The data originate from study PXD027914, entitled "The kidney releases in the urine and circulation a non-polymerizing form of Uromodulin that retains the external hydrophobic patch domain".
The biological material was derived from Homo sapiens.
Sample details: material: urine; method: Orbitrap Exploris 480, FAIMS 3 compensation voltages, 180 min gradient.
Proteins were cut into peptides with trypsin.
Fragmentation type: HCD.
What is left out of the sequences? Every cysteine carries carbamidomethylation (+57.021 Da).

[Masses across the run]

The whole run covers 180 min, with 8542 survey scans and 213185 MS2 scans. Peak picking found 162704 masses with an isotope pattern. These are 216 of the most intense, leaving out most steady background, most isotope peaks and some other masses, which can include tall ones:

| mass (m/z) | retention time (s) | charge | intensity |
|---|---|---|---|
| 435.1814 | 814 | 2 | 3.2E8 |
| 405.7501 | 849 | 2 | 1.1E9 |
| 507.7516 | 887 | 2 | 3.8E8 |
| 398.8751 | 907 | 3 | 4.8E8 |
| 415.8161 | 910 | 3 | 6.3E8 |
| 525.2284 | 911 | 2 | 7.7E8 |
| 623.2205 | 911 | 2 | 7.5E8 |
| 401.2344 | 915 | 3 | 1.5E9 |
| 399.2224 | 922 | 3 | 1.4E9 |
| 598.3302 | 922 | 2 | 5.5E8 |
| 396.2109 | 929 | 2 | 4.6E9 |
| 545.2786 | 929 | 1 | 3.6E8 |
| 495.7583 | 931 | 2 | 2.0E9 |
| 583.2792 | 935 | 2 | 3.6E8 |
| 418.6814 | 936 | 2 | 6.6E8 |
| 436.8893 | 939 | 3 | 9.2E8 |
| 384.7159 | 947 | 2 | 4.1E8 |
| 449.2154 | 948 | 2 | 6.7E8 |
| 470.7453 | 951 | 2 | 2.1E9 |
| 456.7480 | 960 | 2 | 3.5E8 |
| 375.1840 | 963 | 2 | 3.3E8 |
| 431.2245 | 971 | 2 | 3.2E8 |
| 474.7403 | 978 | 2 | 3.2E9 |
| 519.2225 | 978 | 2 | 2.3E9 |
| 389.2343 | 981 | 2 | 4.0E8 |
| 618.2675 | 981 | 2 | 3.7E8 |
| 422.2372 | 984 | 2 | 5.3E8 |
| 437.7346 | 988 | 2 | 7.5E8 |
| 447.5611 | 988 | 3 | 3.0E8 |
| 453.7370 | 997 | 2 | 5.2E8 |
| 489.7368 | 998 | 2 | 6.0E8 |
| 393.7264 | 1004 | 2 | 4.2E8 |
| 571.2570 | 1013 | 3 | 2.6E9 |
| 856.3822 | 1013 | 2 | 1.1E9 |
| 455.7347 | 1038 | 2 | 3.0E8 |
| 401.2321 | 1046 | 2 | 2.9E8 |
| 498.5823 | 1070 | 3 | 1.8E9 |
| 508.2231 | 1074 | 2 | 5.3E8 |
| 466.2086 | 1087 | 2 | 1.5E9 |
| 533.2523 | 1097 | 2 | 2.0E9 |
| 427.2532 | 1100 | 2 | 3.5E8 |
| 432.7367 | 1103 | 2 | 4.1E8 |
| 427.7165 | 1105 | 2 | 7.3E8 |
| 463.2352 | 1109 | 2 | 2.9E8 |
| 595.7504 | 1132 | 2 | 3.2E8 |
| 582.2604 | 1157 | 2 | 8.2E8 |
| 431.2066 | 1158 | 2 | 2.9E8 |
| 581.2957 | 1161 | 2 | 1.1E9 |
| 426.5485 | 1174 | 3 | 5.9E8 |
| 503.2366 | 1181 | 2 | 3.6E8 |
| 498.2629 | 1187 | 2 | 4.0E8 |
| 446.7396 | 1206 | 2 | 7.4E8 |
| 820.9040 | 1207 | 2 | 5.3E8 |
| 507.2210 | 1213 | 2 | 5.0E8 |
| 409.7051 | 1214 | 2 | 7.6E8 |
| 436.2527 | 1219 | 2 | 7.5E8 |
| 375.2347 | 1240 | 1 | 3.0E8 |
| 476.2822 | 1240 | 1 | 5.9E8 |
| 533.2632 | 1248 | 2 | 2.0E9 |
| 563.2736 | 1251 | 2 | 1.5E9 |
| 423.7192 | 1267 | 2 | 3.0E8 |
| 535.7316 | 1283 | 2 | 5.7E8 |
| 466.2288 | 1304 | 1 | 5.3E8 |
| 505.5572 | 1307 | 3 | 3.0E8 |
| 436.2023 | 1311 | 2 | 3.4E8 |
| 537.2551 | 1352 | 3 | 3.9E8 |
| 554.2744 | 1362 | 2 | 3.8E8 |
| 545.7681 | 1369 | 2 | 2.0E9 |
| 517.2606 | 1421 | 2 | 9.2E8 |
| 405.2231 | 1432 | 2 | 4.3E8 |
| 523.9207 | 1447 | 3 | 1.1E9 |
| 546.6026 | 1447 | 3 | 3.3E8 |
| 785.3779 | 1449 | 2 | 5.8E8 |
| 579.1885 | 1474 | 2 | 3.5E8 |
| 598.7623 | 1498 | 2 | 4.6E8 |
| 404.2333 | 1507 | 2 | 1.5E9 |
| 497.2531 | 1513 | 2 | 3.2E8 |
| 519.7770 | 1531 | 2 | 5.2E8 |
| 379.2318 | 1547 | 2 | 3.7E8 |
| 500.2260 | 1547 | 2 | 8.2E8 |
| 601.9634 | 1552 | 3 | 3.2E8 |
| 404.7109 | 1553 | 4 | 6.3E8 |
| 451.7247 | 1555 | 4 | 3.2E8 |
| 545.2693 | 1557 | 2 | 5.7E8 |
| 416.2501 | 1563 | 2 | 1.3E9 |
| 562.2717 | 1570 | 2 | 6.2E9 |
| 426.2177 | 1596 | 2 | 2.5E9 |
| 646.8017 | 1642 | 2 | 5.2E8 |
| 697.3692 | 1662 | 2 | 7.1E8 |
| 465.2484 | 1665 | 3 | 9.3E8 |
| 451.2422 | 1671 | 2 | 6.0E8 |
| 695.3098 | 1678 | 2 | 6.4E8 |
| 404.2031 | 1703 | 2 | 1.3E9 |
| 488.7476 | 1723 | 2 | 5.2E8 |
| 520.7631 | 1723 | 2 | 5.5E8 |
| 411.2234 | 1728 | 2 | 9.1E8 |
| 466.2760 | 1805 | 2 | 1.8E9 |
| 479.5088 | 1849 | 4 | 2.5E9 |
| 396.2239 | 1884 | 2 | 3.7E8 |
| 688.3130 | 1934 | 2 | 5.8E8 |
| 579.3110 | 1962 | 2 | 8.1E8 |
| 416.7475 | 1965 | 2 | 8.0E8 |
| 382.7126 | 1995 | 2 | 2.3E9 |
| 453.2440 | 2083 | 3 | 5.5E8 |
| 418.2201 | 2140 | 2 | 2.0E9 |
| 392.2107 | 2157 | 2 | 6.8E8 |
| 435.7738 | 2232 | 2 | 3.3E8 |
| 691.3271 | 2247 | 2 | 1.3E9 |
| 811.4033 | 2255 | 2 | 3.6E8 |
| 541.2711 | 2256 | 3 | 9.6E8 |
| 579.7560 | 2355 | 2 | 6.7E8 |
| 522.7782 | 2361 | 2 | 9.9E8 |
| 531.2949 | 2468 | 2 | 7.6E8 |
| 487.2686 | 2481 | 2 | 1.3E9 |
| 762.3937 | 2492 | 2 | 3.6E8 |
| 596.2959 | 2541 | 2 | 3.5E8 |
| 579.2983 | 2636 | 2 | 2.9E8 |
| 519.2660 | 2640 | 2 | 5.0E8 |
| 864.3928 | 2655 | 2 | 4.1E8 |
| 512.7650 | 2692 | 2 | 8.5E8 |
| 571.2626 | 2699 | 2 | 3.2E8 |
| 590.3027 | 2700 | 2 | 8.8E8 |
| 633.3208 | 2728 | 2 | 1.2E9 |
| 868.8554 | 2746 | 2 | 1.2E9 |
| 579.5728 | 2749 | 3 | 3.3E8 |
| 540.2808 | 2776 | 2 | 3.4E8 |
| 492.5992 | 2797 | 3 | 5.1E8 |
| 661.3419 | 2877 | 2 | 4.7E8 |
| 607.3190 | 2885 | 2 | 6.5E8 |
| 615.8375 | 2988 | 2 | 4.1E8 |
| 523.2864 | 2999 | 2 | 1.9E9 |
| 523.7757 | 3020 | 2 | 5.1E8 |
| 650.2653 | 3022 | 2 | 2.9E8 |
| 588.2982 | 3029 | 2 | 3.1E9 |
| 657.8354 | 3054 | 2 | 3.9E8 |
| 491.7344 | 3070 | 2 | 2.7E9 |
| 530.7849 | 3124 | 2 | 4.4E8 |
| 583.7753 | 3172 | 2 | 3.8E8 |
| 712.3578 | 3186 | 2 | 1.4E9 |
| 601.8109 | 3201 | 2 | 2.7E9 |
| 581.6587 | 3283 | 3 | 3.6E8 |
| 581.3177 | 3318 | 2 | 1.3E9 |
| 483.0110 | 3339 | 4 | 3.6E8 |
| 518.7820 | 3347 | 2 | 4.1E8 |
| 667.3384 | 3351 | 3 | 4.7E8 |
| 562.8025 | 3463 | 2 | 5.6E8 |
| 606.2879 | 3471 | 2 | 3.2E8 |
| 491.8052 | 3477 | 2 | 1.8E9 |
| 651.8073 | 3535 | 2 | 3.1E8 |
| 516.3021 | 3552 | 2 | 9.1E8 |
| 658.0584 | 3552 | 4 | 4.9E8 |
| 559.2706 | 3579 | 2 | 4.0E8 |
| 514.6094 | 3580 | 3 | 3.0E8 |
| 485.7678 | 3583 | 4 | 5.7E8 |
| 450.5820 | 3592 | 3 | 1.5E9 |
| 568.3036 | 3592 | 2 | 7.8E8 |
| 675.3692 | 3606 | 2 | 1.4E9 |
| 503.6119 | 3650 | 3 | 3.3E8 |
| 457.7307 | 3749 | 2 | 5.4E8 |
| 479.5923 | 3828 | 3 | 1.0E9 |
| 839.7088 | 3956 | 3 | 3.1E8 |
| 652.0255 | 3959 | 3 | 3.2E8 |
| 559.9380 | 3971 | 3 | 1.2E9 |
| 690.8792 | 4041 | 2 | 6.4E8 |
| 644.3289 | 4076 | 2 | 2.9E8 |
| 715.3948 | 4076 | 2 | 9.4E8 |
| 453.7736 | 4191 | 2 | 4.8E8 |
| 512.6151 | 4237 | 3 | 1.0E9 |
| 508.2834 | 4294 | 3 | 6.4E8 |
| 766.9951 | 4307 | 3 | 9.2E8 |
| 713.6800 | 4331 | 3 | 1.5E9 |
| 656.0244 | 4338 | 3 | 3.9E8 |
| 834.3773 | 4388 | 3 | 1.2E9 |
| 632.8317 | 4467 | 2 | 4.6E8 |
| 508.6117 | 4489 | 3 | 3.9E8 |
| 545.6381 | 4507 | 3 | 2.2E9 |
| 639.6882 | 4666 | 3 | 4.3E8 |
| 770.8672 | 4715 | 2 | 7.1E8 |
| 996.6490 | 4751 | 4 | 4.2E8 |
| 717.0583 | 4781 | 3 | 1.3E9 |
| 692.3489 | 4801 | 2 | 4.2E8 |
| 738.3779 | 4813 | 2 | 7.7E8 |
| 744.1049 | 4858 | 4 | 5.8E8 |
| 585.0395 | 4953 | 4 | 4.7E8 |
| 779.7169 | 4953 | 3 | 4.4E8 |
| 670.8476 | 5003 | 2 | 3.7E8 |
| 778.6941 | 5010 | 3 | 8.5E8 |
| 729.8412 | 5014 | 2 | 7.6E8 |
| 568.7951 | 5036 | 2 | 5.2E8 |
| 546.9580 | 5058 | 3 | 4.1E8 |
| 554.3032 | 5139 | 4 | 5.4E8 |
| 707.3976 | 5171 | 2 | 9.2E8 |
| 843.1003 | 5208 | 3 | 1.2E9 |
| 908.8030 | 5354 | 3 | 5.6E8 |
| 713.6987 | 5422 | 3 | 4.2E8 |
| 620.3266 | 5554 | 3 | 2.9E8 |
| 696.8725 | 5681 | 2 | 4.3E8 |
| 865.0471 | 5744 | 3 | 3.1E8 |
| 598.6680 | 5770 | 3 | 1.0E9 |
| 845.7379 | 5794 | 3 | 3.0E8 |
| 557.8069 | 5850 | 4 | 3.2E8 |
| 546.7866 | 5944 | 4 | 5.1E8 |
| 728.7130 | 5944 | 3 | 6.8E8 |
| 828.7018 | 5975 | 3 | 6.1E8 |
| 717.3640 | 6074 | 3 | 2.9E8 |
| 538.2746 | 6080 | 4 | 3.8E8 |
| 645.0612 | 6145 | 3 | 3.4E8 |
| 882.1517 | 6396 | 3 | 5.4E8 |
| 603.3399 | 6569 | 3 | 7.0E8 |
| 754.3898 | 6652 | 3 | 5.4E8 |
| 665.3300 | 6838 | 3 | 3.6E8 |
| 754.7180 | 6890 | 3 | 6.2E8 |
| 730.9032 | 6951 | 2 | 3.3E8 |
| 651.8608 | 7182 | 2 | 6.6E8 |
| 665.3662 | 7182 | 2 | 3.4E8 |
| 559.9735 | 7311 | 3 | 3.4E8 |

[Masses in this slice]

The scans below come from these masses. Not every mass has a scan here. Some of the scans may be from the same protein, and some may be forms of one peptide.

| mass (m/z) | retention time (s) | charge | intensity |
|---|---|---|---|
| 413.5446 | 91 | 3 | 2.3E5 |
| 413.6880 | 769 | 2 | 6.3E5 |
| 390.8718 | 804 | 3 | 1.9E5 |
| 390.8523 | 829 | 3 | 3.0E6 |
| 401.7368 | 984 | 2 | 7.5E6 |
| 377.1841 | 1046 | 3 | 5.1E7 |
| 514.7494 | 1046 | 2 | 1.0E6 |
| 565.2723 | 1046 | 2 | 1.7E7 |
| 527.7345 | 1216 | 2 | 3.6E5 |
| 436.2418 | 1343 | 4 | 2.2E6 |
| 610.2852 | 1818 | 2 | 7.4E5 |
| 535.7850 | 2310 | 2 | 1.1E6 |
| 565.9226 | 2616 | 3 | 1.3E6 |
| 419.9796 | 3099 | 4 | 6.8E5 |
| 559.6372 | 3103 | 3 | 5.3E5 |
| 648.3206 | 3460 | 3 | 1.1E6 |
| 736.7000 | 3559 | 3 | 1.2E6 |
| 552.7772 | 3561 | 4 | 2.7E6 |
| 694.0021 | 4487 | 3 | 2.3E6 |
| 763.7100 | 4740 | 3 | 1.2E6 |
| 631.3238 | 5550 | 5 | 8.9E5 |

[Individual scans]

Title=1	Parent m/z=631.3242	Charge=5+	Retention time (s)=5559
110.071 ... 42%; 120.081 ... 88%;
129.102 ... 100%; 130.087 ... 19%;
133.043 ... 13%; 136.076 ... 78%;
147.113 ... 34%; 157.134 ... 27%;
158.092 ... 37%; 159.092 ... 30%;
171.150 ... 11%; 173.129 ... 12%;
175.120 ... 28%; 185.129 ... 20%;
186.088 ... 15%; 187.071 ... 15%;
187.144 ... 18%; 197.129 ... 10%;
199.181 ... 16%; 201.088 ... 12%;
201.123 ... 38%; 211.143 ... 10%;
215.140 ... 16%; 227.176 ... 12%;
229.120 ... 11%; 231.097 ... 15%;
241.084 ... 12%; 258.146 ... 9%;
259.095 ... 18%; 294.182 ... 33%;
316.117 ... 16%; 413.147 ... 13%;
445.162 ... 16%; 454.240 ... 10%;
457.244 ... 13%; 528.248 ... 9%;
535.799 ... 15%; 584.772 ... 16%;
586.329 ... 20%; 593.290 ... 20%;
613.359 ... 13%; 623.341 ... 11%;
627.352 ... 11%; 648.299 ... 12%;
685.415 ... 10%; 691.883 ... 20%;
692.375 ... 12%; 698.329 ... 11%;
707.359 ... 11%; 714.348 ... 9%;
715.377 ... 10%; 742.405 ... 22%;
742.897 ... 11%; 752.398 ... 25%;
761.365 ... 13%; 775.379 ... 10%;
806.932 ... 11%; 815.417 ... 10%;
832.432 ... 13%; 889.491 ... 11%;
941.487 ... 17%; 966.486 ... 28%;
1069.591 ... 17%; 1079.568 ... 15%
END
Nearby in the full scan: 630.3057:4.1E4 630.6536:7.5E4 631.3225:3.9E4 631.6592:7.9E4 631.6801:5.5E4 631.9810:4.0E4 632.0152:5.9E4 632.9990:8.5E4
Suggested sequence: NAYSHKENLQLNQETEAIKEELLYFK - 0.90
What each peak is:
Imm-H: 110.071
Imm-F: 120.081
y1-H2O: 129.102
y1-NH3: 130.087
Imm-Y: 136.076
y1: 147.113
a2: 158.092
b2: 186.088
y2: 294.182
y3: 457.244
b10-NH3++: 584.772
b10++: 593.290
y10++: 627.352
y11++: 691.883
b12-NH3++: 698.329
y12++: 742.405
y13++: 806.932
y7: 941.487
y8: 1069.591

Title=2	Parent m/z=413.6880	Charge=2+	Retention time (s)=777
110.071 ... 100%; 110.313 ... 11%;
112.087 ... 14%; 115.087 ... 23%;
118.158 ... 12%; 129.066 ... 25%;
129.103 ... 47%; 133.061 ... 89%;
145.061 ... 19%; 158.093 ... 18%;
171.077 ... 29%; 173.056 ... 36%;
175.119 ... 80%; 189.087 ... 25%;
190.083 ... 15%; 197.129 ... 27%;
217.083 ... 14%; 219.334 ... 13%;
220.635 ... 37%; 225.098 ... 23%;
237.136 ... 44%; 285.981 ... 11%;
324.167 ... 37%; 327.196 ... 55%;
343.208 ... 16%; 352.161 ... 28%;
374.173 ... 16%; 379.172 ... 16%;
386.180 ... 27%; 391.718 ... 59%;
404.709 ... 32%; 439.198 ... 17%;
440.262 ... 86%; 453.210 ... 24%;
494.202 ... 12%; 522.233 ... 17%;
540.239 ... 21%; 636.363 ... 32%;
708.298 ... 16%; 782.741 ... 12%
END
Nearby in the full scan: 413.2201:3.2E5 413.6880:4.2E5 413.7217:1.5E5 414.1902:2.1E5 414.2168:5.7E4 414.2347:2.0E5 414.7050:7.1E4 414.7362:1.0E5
Suggested sequence: TDVHSPGN - 0.98
What each peak is:
Imm-H: 110.071
y1: 133.061
y2-NH3: 173.056
a2: 189.087
y2: 190.083
b2: 217.083
internal VHS: 324.167
internal DVH: 352.161
y4: 374.173
internal HSPG: 379.172
internal DVHS: 439.198
b4: 453.210
y5-NH3: 494.202
b5-H2O: 522.233
b5: 540.239
y7-NH3: 708.298

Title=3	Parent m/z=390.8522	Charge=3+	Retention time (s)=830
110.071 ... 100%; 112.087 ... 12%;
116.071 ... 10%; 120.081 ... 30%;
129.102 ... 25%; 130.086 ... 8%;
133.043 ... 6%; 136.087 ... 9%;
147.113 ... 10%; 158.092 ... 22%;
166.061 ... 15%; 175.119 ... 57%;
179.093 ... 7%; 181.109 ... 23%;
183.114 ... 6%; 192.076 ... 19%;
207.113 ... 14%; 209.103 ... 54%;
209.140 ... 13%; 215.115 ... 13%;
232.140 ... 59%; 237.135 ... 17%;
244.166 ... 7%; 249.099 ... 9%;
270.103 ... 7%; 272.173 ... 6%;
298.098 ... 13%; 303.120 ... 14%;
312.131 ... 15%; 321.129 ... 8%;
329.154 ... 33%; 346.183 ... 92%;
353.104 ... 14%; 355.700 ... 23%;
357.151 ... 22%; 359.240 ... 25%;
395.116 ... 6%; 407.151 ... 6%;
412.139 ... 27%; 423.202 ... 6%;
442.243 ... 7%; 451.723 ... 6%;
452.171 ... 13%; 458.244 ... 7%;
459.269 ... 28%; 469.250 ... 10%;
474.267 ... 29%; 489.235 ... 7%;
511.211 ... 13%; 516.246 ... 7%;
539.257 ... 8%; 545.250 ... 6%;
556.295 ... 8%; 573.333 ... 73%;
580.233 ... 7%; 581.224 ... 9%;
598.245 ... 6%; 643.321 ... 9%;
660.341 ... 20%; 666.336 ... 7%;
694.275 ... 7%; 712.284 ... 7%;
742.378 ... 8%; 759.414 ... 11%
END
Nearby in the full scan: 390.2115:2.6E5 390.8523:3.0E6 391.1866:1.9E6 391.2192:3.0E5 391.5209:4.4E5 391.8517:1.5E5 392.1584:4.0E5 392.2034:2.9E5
Suggested sequence: NCHVSNLNGR - 0.99
What each peak is:
Imm-H: 110.071
Imm-R-NH3: 112.087
Imm-C(cam): 133.043
y1-NH3: 158.092
y1: 175.119
internal HV-CO: 209.140
y2-NH3: 215.115
y2: 232.140
internal HV: 237.135
internal CH-CO: 270.103
internal CH: 298.098
y3-NH3: 329.154
y3: 346.183
b3-NH3: 395.116
b3: 412.139
y4-NH3: 442.243
y4: 459.269
b4: 511.211
b5-H2O: 580.233
b5: 598.245
y6-NH3: 643.321
y6: 660.341
b6-H2O: 694.275
b6: 712.284
y7-NH3: 742.378
y7: 759.414

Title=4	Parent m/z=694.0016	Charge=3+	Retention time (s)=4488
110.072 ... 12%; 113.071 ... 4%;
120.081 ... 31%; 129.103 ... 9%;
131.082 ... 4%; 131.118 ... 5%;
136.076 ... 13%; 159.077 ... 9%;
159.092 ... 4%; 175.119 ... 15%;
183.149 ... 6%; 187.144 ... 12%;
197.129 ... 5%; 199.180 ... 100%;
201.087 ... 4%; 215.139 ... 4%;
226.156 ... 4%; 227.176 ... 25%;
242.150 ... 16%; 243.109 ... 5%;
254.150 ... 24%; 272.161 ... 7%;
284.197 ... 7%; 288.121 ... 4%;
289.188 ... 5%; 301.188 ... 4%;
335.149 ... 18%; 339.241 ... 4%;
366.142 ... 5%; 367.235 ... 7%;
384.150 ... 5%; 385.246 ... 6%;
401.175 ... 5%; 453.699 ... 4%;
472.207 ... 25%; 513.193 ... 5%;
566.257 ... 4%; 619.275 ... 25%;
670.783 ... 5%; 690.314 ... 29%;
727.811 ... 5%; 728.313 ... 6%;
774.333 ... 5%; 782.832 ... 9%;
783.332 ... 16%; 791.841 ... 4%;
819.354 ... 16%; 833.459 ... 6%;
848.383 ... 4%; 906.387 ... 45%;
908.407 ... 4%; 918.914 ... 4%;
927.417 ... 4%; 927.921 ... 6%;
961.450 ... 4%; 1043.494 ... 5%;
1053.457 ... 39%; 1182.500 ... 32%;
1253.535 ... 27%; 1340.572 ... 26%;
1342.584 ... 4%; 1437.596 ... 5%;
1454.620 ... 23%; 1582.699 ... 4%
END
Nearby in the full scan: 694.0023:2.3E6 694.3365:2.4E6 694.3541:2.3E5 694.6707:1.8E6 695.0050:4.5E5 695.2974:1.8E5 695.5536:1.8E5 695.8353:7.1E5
Suggested sequence: IIGTLQNSAEFSEAFHCR - 0.99
What each peak is:
Imm-H: 110.072
Imm-F: 120.081
internal GT-CO: 131.082
internal GT: 159.077
y1: 175.119
internal TL-CO: 187.144
internal TL-H2O: 197.129
a2: 199.180
internal AE: 201.087
internal TL: 215.139
b2: 227.176
internal LQ: 242.150
internal QN: 243.109
internal IGT-H2O: 254.150
internal IGT: 272.161
b3: 284.197
internal SAE: 288.121
y2: 335.149
b4-H2O: 367.235
b4: 385.246
y6-H2O++: 401.175
y7++: 453.699
y3: 472.207
y4: 619.275
y11++: 670.783
y5: 690.314
y12++: 727.811
y12++ isotope: 728.313
y13-H2O++: 782.832
y13-NH3++: 783.332
y13++: 791.841
y6: 819.354
y14++: 848.383
y7: 906.387
y16-NH3++: 918.914
y16++: 927.417
y16++ isotope: 927.921
y8: 1053.457
y9: 1182.500
y10: 1253.535
y11: 1340.572
y12-NH3: 1437.596
y12: 1454.620

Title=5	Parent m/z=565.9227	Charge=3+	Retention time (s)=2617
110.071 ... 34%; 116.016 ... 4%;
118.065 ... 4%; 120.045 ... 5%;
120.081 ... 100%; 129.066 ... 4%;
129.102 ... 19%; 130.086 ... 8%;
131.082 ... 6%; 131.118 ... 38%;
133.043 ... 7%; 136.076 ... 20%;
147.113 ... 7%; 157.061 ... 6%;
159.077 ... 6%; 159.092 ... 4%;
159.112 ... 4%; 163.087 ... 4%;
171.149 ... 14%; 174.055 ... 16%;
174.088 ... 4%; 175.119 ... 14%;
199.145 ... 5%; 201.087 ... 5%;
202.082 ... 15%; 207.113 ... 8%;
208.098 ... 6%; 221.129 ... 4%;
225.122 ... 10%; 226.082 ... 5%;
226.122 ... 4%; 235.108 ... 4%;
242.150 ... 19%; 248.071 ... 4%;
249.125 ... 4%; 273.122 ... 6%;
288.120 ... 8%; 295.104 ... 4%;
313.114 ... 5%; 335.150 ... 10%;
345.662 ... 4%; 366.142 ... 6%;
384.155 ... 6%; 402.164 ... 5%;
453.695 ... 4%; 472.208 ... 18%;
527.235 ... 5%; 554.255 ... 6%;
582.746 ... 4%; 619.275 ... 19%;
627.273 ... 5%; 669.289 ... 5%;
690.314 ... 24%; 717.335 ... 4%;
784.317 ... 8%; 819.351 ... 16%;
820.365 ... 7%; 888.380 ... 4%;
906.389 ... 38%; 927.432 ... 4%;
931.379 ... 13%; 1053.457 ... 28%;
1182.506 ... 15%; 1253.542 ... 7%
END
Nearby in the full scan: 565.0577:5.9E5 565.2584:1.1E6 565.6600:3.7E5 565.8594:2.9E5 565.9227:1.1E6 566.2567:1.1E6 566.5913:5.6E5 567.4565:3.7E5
Against scan 4, this peptide measures about 384.24 Da lighter. The peaks in common include scan 4's y4, y5, y6, y7, y7++, y8, y9 and y10.
Suggested sequence: LQNSAEFSEAFHCR - 0.99
What each peak is:
Imm-H: 110.071
Imm-F: 120.081
internal SA-CO: 131.082
Imm-C(cam): 133.043
internal SA: 159.077
internal NS-CO: 174.088
y1: 175.119
internal AE: 201.087
internal NS: 202.082
internal FS-CO: 207.113
b2-NH3: 225.122
internal FS: 235.108
b2: 242.150
internal SAE: 288.120
y2: 335.150
y5++: 345.662
internal NSAE: 402.164
y7++: 453.695
y3: 472.208
y8++: 527.235
y9-H2O++: 582.746
y4: 619.275
y10++: 627.273
y5: 690.314
y6: 819.351
y7-H2O: 888.380
y7: 906.389
y8: 1053.457
y9: 1182.506
y10: 1253.542

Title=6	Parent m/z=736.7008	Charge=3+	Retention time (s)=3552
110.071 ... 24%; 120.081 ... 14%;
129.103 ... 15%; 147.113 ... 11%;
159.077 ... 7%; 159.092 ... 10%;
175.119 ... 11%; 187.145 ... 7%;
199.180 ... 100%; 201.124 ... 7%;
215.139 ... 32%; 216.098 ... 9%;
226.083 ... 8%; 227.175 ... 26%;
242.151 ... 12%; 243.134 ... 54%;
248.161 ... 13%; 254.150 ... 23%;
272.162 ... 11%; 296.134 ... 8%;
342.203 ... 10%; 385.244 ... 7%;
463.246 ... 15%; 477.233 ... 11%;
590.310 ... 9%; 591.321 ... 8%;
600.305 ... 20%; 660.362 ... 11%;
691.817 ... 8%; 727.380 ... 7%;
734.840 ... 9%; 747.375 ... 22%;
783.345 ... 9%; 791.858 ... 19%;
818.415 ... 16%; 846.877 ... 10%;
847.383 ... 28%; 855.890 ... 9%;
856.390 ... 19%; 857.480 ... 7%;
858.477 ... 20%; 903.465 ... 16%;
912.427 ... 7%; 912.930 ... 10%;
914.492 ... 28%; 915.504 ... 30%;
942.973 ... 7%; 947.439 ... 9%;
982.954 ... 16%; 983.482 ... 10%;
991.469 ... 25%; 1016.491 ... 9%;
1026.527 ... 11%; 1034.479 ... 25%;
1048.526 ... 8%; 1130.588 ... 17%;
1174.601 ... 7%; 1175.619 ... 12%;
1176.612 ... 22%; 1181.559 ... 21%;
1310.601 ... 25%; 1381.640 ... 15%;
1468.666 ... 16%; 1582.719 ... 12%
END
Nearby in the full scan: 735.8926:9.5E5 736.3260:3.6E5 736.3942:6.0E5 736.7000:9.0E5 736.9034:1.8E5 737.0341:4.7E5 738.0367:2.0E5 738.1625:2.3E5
Relative to scan 4, the neutral mass is about 128.10 Da heavier. The peaks in common include scan 4's b2 and b4. Moved by the same mass: scan 4's y2 to 463.246 (y3 here), y3 to 600.305 (y4 here), y4 to 747.375 (y5 here), y5 to 818.415 (y6 here), y6 to 947.439 (y7 here).
Suggested sequence: IIGTLQNSAEFSEAFHCRK - 0.99
What each peak is:
Imm-H: 110.071
Imm-F: 120.081
y1-H2O: 129.103
y1: 147.113
internal GT: 159.077
internal TL-CO: 187.145
a2: 199.180
internal TL: 215.139
b2: 227.175
internal LQ: 242.151
internal IGT-H2O: 254.150
internal IGT: 272.162
b4: 385.244
y3: 463.246
y4: 600.305
y12++: 734.840
y5: 747.375
y13-NH3++: 783.345
y13++: 791.858
y6: 818.415
y14-H2O++: 846.877
y14-NH3++: 847.383
y14++: 855.890
y14++ isotope: 856.390
y15++: 912.427
y15++ isotope: 912.930
y7: 947.439
y17-NH3++: 982.954
y17++: 991.469
y8-H2O: 1016.491
y8: 1034.479
b11: 1174.601
y9: 1181.559
y10: 1310.601
y11: 1381.640
y12: 1468.666
y13: 1582.719

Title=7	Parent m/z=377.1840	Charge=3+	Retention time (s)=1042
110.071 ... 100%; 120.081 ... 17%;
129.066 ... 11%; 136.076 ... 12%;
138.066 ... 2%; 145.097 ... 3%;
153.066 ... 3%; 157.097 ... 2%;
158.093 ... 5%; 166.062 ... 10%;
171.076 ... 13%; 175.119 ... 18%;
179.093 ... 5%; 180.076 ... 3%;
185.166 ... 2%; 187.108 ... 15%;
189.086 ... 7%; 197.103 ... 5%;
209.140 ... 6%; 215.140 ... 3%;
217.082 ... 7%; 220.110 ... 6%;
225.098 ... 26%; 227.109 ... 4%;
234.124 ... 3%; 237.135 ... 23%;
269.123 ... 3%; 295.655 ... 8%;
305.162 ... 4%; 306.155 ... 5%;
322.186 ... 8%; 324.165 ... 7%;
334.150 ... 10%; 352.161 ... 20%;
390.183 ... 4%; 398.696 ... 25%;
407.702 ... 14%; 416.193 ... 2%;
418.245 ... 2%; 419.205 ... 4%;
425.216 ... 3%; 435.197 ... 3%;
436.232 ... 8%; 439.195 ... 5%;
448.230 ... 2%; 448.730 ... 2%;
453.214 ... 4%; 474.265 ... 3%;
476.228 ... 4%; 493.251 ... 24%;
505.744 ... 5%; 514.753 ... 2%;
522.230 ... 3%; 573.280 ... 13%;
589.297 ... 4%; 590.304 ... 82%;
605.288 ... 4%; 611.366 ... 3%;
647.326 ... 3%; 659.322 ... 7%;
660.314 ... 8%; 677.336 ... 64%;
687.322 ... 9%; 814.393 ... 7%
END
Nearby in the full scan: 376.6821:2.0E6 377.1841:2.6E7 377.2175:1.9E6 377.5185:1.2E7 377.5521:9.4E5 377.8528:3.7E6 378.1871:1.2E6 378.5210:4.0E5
Against scan 2, the neutral mass is about 303.17 Da heavier. Recurring here: that scan's b2 and b4. Shifted by that mass: scan 2's y1 to 436.232 (y3 here), y2 to 493.251 (y4 here), y4 to 677.336 (y6 here).
Suggested sequence: TDVHSPGNFR - 0.99
What each peak is:
Imm-H: 110.071
Imm-F: 120.081
y1-NH3: 158.093
y1: 175.119
a2: 189.086
internal HS-CO: 197.103
internal VH-CO: 209.140
b2: 217.082
internal HS: 225.098
b4++: 227.109
internal VH: 237.135
internal PGN: 269.123
y5++: 295.655
y2-NH3: 305.162
internal VHS-H2O: 306.155
y2: 322.186
internal VHS: 324.165
internal DVH: 352.161
y7-H2O++: 398.696
y7++: 407.702
internal PGNF: 416.193
y3-NH3: 419.205
a4: 425.216
b4-H2O: 435.197
y3: 436.232
internal DVHS: 439.195
y8-H2O++: 448.230
y8-H2O++ isotope: 448.730
b4: 453.214
y4-NH3: 476.228
y4: 493.251
y9-H2O++: 505.744
y9++: 514.753
b5-H2O: 522.230
y5-NH3: 573.280
y5: 590.304
y6-H2O: 659.322
y6-NH3: 660.314
y6: 677.336
y7: 814.393

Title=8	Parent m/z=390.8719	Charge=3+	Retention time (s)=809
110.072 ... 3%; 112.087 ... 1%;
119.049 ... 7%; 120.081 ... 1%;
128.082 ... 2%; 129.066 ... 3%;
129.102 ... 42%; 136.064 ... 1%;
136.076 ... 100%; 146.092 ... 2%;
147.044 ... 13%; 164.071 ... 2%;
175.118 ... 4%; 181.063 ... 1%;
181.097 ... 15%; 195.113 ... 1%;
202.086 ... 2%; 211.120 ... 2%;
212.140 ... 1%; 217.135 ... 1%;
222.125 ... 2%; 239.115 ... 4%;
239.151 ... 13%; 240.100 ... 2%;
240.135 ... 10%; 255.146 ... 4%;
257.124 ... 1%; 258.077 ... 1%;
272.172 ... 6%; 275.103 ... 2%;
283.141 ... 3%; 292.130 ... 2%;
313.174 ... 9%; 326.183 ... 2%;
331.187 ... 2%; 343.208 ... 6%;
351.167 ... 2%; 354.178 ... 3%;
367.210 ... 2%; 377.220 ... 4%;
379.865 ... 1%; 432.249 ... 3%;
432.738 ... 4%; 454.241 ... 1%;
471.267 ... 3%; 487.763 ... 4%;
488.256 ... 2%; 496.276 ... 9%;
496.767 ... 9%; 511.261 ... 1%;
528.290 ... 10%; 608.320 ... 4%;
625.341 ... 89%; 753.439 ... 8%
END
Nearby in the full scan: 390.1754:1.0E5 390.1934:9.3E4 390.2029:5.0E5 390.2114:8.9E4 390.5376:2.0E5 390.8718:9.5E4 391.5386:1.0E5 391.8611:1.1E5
Suggested sequence: unknown

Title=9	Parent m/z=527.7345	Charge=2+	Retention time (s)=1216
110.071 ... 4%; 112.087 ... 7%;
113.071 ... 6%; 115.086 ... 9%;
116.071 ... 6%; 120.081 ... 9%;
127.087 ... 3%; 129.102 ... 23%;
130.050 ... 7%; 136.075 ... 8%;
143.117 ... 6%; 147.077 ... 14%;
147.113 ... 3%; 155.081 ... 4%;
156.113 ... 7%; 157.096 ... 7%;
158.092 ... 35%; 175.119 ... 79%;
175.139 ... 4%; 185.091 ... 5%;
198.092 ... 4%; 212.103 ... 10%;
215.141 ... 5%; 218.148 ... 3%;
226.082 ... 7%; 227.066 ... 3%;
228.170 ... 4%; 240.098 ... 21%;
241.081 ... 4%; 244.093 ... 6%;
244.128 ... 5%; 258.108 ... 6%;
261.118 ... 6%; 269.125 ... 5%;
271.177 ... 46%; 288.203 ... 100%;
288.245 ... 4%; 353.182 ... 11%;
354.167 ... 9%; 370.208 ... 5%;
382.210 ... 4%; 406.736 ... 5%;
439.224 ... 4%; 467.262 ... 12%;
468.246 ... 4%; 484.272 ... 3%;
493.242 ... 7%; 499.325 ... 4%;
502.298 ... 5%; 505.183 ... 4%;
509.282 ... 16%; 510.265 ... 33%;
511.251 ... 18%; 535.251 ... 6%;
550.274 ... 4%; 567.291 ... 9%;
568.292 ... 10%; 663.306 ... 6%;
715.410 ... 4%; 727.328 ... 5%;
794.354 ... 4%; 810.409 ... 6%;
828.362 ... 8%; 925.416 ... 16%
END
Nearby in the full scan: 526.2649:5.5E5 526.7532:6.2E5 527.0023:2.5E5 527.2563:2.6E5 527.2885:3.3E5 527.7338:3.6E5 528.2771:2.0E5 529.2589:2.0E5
Suggested sequence: KDSGFQMNQ - 0.80; alternatively another sequence or form - 0.20
What each peak is:
Imm-F: 120.081
y1-NH3: 130.050
y1: 147.077
y2-NH3: 244.093
b2: 244.128
y2: 261.118
b5: 535.251
b6: 663.306
b7: 794.354

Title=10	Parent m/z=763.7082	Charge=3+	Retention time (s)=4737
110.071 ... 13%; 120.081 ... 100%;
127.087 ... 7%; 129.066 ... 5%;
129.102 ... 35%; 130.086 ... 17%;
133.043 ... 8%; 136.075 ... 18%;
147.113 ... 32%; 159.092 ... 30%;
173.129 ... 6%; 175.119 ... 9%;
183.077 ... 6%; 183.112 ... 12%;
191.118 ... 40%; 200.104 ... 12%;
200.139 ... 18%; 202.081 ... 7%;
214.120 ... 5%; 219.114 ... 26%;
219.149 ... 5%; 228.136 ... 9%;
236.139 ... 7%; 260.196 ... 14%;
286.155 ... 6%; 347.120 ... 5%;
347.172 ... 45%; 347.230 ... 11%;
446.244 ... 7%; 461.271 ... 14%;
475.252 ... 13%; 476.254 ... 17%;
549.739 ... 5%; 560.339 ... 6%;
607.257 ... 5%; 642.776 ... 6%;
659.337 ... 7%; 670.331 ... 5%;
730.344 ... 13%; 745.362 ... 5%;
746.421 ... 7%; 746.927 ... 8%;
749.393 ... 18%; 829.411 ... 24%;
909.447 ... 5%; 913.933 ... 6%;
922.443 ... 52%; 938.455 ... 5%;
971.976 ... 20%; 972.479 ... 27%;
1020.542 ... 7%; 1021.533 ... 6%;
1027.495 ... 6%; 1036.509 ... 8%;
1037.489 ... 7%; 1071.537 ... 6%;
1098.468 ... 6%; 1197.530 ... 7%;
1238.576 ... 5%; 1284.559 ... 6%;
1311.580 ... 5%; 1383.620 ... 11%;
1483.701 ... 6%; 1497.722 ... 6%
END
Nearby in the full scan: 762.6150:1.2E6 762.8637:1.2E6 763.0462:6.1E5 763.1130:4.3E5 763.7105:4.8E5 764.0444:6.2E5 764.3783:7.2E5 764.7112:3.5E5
Suggested sequence: FAQVWCGTYRPEYAVNSIK - 0.99
What each peak is:
Imm-F: 120.081
y1-H2O: 129.102
y1-NH3: 130.086
Imm-C(cam): 133.043
Imm-Y: 136.075
y1: 147.113
Imm-W: 159.092
a2: 191.118
internal AQ: 200.104
internal QV-CO: 200.139
internal NS: 202.081
internal VN: 214.120
b2: 219.114
internal QV: 228.136
y2: 260.196
internal VW: 286.155
internal WC: 347.120
b3: 347.172
y3: 347.230
b4: 446.244
y4: 461.271
y5: 560.339
y13++: 749.393
y14++: 829.411
y15-NH3++: 913.933
y15++: 922.443
y16++: 971.976
y16++ isotope: 972.479
y9: 1020.542
y17-NH3++: 1027.495
y18++: 1071.537

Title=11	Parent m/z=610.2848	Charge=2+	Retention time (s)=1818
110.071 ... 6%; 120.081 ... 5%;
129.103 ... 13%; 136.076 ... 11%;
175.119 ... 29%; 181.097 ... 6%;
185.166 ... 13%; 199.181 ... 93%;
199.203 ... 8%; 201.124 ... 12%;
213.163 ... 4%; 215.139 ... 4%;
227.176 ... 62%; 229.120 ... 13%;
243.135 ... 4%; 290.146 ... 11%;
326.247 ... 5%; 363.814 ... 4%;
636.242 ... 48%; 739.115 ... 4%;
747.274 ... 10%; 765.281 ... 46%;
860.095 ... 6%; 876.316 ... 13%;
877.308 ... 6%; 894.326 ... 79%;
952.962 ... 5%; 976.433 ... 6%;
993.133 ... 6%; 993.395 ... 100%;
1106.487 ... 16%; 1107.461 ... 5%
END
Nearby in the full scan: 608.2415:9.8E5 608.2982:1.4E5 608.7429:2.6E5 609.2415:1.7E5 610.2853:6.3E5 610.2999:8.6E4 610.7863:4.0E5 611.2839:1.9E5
Suggested sequence: LLVEEGCEDR - 0.99
What each peak is:
y1: 175.119
a2: 199.181
internal VE-CO: 201.124
b2: 227.176
internal VE: 229.120
y2: 290.146
b3: 326.247
y5: 636.242
y6-H2O: 747.274
y6: 765.281
y7-H2O: 876.316
y7-NH3: 877.308
y7: 894.326
y8: 993.395
y9: 1106.487

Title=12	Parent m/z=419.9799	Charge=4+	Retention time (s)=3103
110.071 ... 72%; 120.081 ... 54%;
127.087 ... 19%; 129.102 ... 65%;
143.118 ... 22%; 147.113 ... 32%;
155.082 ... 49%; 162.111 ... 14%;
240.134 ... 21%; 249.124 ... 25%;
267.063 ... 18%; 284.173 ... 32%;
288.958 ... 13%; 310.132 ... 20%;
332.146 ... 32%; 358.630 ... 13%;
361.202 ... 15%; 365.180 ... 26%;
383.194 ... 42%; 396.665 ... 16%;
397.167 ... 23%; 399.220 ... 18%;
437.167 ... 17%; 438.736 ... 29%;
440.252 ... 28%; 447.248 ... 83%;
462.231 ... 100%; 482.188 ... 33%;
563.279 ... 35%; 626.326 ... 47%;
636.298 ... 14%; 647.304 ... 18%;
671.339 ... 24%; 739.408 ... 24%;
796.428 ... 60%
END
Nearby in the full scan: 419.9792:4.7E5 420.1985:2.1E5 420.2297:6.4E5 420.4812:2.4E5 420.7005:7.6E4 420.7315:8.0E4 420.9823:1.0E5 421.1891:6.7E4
Suggested sequence: NGEEKLLPGLDLNHK - 0.99
What each peak is:
Imm-H: 110.071
y1-H2O: 129.102
y1: 147.113
y2: 284.173
y6-H2O++: 361.202
internal PGLD: 383.194
y8-NH3++: 438.736
y8++: 447.248
y5: 626.326
b6: 671.339
y6: 739.408
y7: 796.428

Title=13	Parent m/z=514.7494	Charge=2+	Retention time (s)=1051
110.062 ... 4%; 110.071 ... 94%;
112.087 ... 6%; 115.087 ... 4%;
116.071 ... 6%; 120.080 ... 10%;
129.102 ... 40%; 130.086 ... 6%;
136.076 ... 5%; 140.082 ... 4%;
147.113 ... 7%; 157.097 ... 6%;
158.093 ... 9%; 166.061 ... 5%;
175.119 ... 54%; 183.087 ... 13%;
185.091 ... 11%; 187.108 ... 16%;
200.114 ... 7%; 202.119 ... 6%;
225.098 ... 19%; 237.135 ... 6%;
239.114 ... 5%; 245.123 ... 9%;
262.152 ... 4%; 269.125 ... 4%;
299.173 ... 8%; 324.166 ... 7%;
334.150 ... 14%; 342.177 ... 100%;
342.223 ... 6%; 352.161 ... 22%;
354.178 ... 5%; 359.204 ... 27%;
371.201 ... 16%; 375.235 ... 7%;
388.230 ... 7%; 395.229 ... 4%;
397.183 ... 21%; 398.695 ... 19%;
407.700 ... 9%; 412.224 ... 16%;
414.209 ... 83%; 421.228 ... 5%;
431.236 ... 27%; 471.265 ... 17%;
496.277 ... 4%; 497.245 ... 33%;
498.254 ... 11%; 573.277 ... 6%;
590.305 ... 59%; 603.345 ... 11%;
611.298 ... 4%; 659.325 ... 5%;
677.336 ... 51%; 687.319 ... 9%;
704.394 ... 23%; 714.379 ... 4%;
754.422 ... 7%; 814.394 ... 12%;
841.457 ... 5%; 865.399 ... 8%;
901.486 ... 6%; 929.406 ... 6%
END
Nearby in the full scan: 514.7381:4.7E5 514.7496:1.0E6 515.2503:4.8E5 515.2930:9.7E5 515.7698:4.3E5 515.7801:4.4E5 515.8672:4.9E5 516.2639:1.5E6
Relative to scan 7, the neutral mass is about 101.05 Da lighter. The two peak together, so the shorter may have broken off the longer in the ion source. Shared peaks include that scan's y1, y5, y6, y7 and y7++. Shifted by that mass: scan 7's b4 to 352.161 (b3 here).
Suggested sequence: DVHSPGNFR - 0.98
What each peak is:
Imm-H: 110.071
Imm-R-NH3: 112.087
Imm-F: 120.080
y1-NH3: 158.093
y1: 175.119
a2: 187.108
internal PGN: 269.125
a3: 324.166
b3-H2O: 334.150
b3: 352.161
y7-H2O++: 398.695
y7++: 407.700
y5-NH3: 573.277
y5: 590.305
y6-H2O: 659.325
y6: 677.336
y7: 814.394

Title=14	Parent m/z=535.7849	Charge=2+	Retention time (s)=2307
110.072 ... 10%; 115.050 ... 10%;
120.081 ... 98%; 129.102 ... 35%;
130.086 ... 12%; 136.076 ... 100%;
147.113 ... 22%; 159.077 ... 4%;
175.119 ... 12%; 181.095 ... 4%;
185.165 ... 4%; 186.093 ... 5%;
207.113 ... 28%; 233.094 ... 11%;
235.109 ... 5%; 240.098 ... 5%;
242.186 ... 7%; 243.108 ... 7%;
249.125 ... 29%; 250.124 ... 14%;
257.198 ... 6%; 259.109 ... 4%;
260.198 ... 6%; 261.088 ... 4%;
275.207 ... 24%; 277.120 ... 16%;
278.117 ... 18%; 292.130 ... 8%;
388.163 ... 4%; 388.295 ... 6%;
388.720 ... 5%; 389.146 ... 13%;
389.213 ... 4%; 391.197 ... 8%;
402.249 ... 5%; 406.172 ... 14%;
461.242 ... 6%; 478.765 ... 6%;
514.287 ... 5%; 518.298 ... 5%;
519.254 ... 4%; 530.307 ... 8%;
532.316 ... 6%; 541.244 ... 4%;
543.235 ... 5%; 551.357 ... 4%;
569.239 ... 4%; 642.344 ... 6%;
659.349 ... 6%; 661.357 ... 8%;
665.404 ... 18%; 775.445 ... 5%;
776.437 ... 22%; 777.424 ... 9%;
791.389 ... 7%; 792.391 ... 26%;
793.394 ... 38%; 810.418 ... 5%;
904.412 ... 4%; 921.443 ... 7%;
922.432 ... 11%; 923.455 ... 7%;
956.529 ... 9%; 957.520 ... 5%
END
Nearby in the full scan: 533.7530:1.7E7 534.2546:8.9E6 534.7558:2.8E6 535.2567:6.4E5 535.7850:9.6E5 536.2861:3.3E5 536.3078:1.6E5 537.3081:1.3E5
Suggested sequence: (carb)-AYQNYIKK - 0.85; alternatively another sequence or form - 0.15
What each peak is:
b1: 115.050
y1-H2O: 129.102
y1-NH3: 130.086
Imm-Y: 136.076
y1: 147.113
y2-H2O: 257.198
y2: 275.207
b2: 278.117
b3-H2O: 388.163
y3: 388.295
y6-NH3++: 388.720
b3-NH3: 389.146
internal NYI: 391.197
b3: 406.172
y7++: 478.765
internal QNYI: 519.254
y4: 551.357
internal YQNY: 569.239
y5: 665.404
y6-NH3: 776.437
y7: 956.529

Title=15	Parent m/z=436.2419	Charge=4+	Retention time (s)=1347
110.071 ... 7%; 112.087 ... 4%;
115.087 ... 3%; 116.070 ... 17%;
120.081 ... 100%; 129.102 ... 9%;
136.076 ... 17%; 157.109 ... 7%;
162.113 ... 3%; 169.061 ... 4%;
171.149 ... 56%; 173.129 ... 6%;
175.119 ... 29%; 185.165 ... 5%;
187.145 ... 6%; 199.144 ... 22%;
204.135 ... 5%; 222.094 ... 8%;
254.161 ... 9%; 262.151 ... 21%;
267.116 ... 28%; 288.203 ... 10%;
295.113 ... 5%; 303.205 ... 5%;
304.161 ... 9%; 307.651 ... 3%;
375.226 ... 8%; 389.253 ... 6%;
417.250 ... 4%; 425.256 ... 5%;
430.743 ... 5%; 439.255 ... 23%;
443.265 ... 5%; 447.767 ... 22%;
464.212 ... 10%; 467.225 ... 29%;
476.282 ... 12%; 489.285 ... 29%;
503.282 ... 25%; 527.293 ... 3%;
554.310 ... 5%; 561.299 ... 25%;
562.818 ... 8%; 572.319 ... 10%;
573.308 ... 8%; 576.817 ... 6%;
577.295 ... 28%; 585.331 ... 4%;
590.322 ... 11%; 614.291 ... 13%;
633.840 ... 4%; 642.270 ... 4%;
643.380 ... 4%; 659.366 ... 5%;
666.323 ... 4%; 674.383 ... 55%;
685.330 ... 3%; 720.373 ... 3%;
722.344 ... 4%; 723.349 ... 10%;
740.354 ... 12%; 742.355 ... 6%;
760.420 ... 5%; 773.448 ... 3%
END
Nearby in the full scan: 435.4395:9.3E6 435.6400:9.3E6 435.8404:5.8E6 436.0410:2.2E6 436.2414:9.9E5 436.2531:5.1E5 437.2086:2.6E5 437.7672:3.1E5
Suggested sequence: RPPLREQQFNSTIR - 0.99
What each peak is:
Imm-R-NH3: 112.087
Imm-F: 120.081
y1-H2O: 157.109
y1: 175.119
b2: 254.161
y2: 288.203
b6++: 375.226
y3: 389.253
b7-NH3++: 430.743
b7++: 439.255
y4: 476.282
b8++: 503.282
internal LREQ: 527.293
y5-H2O: 572.319
b9++: 576.817
y5: 590.322
b10++: 633.840
y6-NH3: 720.373

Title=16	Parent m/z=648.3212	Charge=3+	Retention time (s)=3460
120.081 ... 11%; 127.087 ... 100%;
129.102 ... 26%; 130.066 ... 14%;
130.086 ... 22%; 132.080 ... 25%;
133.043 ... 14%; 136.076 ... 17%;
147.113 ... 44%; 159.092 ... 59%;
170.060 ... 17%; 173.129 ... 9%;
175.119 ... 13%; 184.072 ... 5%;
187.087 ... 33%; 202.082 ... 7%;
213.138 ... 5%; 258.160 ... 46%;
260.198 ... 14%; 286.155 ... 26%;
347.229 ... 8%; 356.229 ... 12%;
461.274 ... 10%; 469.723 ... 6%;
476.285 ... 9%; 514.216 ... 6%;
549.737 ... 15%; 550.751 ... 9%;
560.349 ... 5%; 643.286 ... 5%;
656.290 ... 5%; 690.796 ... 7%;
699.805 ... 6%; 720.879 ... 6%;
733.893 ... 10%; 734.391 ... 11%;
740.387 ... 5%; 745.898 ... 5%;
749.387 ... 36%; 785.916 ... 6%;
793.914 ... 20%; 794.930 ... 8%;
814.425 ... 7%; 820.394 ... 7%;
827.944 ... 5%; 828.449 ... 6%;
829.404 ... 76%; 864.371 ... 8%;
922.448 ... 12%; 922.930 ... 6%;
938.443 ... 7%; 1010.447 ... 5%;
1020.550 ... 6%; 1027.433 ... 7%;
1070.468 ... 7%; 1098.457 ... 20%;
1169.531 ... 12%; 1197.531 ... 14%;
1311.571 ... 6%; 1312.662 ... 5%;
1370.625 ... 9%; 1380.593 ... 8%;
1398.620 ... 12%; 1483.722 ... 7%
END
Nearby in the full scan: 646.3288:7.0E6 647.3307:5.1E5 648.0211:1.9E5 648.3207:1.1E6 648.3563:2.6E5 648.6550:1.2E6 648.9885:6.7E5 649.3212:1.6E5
Relative to scan 10, the neutral mass is about 346.16 Da lighter. The peaks in common include scan 10's y2, y3, y4, y5, y9, y13++, y14++ and y15++.
Suggested sequence: VWCGTYRPEYAVNSIK - 0.99
What each peak is:
y1-H2O: 129.102
y1-NH3: 130.086
Imm-C(cam): 133.043
Imm-Y: 136.076
y1: 147.113
Imm-W: 159.092
internal NS-H2O: 184.072
internal NS: 202.082
a2: 258.160
y2: 260.198
b2: 286.155
y3: 347.229
y4: 461.274
y5: 560.349
y12++: 720.879
y13-H2O++: 740.387
y13++: 749.387
y14-H2O++: 820.394
y14++: 829.404
y15++: 922.448
y9: 1020.550

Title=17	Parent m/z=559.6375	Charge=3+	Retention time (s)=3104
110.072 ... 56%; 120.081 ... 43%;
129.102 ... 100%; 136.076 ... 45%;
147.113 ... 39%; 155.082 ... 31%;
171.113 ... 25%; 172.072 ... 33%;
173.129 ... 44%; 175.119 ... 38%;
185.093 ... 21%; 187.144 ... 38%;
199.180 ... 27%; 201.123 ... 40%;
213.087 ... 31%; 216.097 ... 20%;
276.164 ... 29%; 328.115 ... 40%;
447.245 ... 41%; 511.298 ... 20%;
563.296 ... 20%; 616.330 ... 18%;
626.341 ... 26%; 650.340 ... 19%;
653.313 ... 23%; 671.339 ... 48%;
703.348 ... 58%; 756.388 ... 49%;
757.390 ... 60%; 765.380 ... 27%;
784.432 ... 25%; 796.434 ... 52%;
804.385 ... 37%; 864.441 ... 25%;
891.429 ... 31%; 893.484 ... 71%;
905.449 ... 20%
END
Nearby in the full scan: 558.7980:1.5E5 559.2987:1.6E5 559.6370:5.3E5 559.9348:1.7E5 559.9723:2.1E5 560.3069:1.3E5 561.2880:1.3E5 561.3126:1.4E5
Same neutral mass as scan 12, in a different charge state and at about the same time. Recurring here: scan 12's b6, y1, y7 and y8++.
Suggested sequence: NGEEKLLPGLDLNHK - 0.90
What each peak is:
Imm-H: 110.072
y1-H2O: 129.102
y1: 147.113
b2: 172.072
y8++: 447.245
y4: 511.298
b6: 671.339
b14-NH3++: 757.390
b7: 784.432
y7: 796.434
b8-NH3: 864.441
y8: 893.484

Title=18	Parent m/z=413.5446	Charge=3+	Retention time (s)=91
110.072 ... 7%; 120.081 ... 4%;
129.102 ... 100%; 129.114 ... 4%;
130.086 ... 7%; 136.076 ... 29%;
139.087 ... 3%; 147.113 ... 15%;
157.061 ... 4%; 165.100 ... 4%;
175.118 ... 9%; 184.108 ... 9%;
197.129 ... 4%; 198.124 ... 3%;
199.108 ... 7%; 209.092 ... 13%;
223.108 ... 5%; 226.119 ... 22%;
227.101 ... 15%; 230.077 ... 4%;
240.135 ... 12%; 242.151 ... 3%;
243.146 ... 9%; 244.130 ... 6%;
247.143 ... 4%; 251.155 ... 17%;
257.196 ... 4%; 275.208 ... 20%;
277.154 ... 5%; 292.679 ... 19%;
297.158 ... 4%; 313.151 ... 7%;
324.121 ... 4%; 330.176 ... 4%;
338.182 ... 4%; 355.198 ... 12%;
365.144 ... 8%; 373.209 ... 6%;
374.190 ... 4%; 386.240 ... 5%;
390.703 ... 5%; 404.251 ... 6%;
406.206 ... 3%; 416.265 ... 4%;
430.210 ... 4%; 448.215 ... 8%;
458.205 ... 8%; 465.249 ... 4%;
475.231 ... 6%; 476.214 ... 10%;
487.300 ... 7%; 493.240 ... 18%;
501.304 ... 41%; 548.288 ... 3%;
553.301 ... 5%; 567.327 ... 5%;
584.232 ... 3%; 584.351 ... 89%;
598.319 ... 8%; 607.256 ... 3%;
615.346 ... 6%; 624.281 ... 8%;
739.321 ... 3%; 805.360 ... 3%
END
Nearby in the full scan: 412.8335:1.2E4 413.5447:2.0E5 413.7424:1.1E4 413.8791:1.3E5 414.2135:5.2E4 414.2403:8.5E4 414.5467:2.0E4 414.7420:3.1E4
Suggested sequence: KNSYMNPEKK - 0.99
What each peak is:
y1-H2O: 129.102
y1-NH3: 130.086
Imm-Y: 136.076
y1: 147.113
b2-NH3: 226.119
y4-H2O++: 242.151
b2: 243.146
y4++: 251.155
y2-H2O: 257.196
y2: 275.208
b3-NH3: 313.151
b3: 330.176
internal PEK: 355.198
internal NSY: 365.144
y3-H2O: 386.240
y3: 404.251
a4: 465.249
b4-H2O: 475.231
b4-NH3: 476.214
b4: 493.240
y4: 501.304
y5-NH3: 598.319
b5-NH3: 607.256
y5: 615.346
b5: 624.281

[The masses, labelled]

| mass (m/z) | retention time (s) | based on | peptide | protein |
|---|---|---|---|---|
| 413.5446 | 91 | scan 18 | KNSYMNPEKK | MME |
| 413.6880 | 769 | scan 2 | TDVHSPGN | MME |
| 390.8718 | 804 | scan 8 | unassigned | - |
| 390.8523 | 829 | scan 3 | NCHVSNLNGR | FCN2 |
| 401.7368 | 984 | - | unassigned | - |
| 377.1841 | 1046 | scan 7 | TDVHSPGNFR | MME |
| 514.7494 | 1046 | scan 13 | DVHSPGNFR | MME |
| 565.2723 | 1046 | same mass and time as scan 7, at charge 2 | TDVHSPGNFR | MME |
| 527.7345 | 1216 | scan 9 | KDSGFQMNQ (uncertain) | TF, if the peptide is right |
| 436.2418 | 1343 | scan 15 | RPPLREQQFNSTIR | - |
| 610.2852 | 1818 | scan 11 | LLVEEGCEDR | PTER |
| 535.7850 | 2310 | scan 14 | (carb)-AYQNYIKK | MME |
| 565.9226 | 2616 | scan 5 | LQNSAEFSEAFHCR | MME |
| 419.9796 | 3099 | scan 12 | NGEEKLLPGLDLNHK | MME |
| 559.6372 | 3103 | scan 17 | NGEEKLLPGLDLNHK | MME |
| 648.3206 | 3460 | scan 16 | VWCGTYRPEYAVNSIK | MME |
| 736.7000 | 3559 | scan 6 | IIGTLQNSAEFSEAFHCRK | MME |
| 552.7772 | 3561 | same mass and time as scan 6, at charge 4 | IIGTLQNSAEFSEAFHCRK | MME |
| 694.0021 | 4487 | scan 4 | IIGTLQNSAEFSEAFHCR | MME |
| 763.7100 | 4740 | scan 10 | FAQVWCGTYRPEYAVNSIK | MME |
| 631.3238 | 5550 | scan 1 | NAYSHKENLQLNQETEAIKEELLYFK | PTER |

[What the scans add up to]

- Scans 1 and 11: 2 peptides of N-acetyltaurine hydrolase (PTER, Q96BW5). These scans cover residues 63-88 and 283-292 of its 349 residues.
- Scans 2, 4, 5, 6, 7, 10, 12, 13, 14, 16, 17 and 18: 11 peptides of Neprilysin (MME, P08473). These scans cover residues 661-683 and 690-746 of its 750 residues.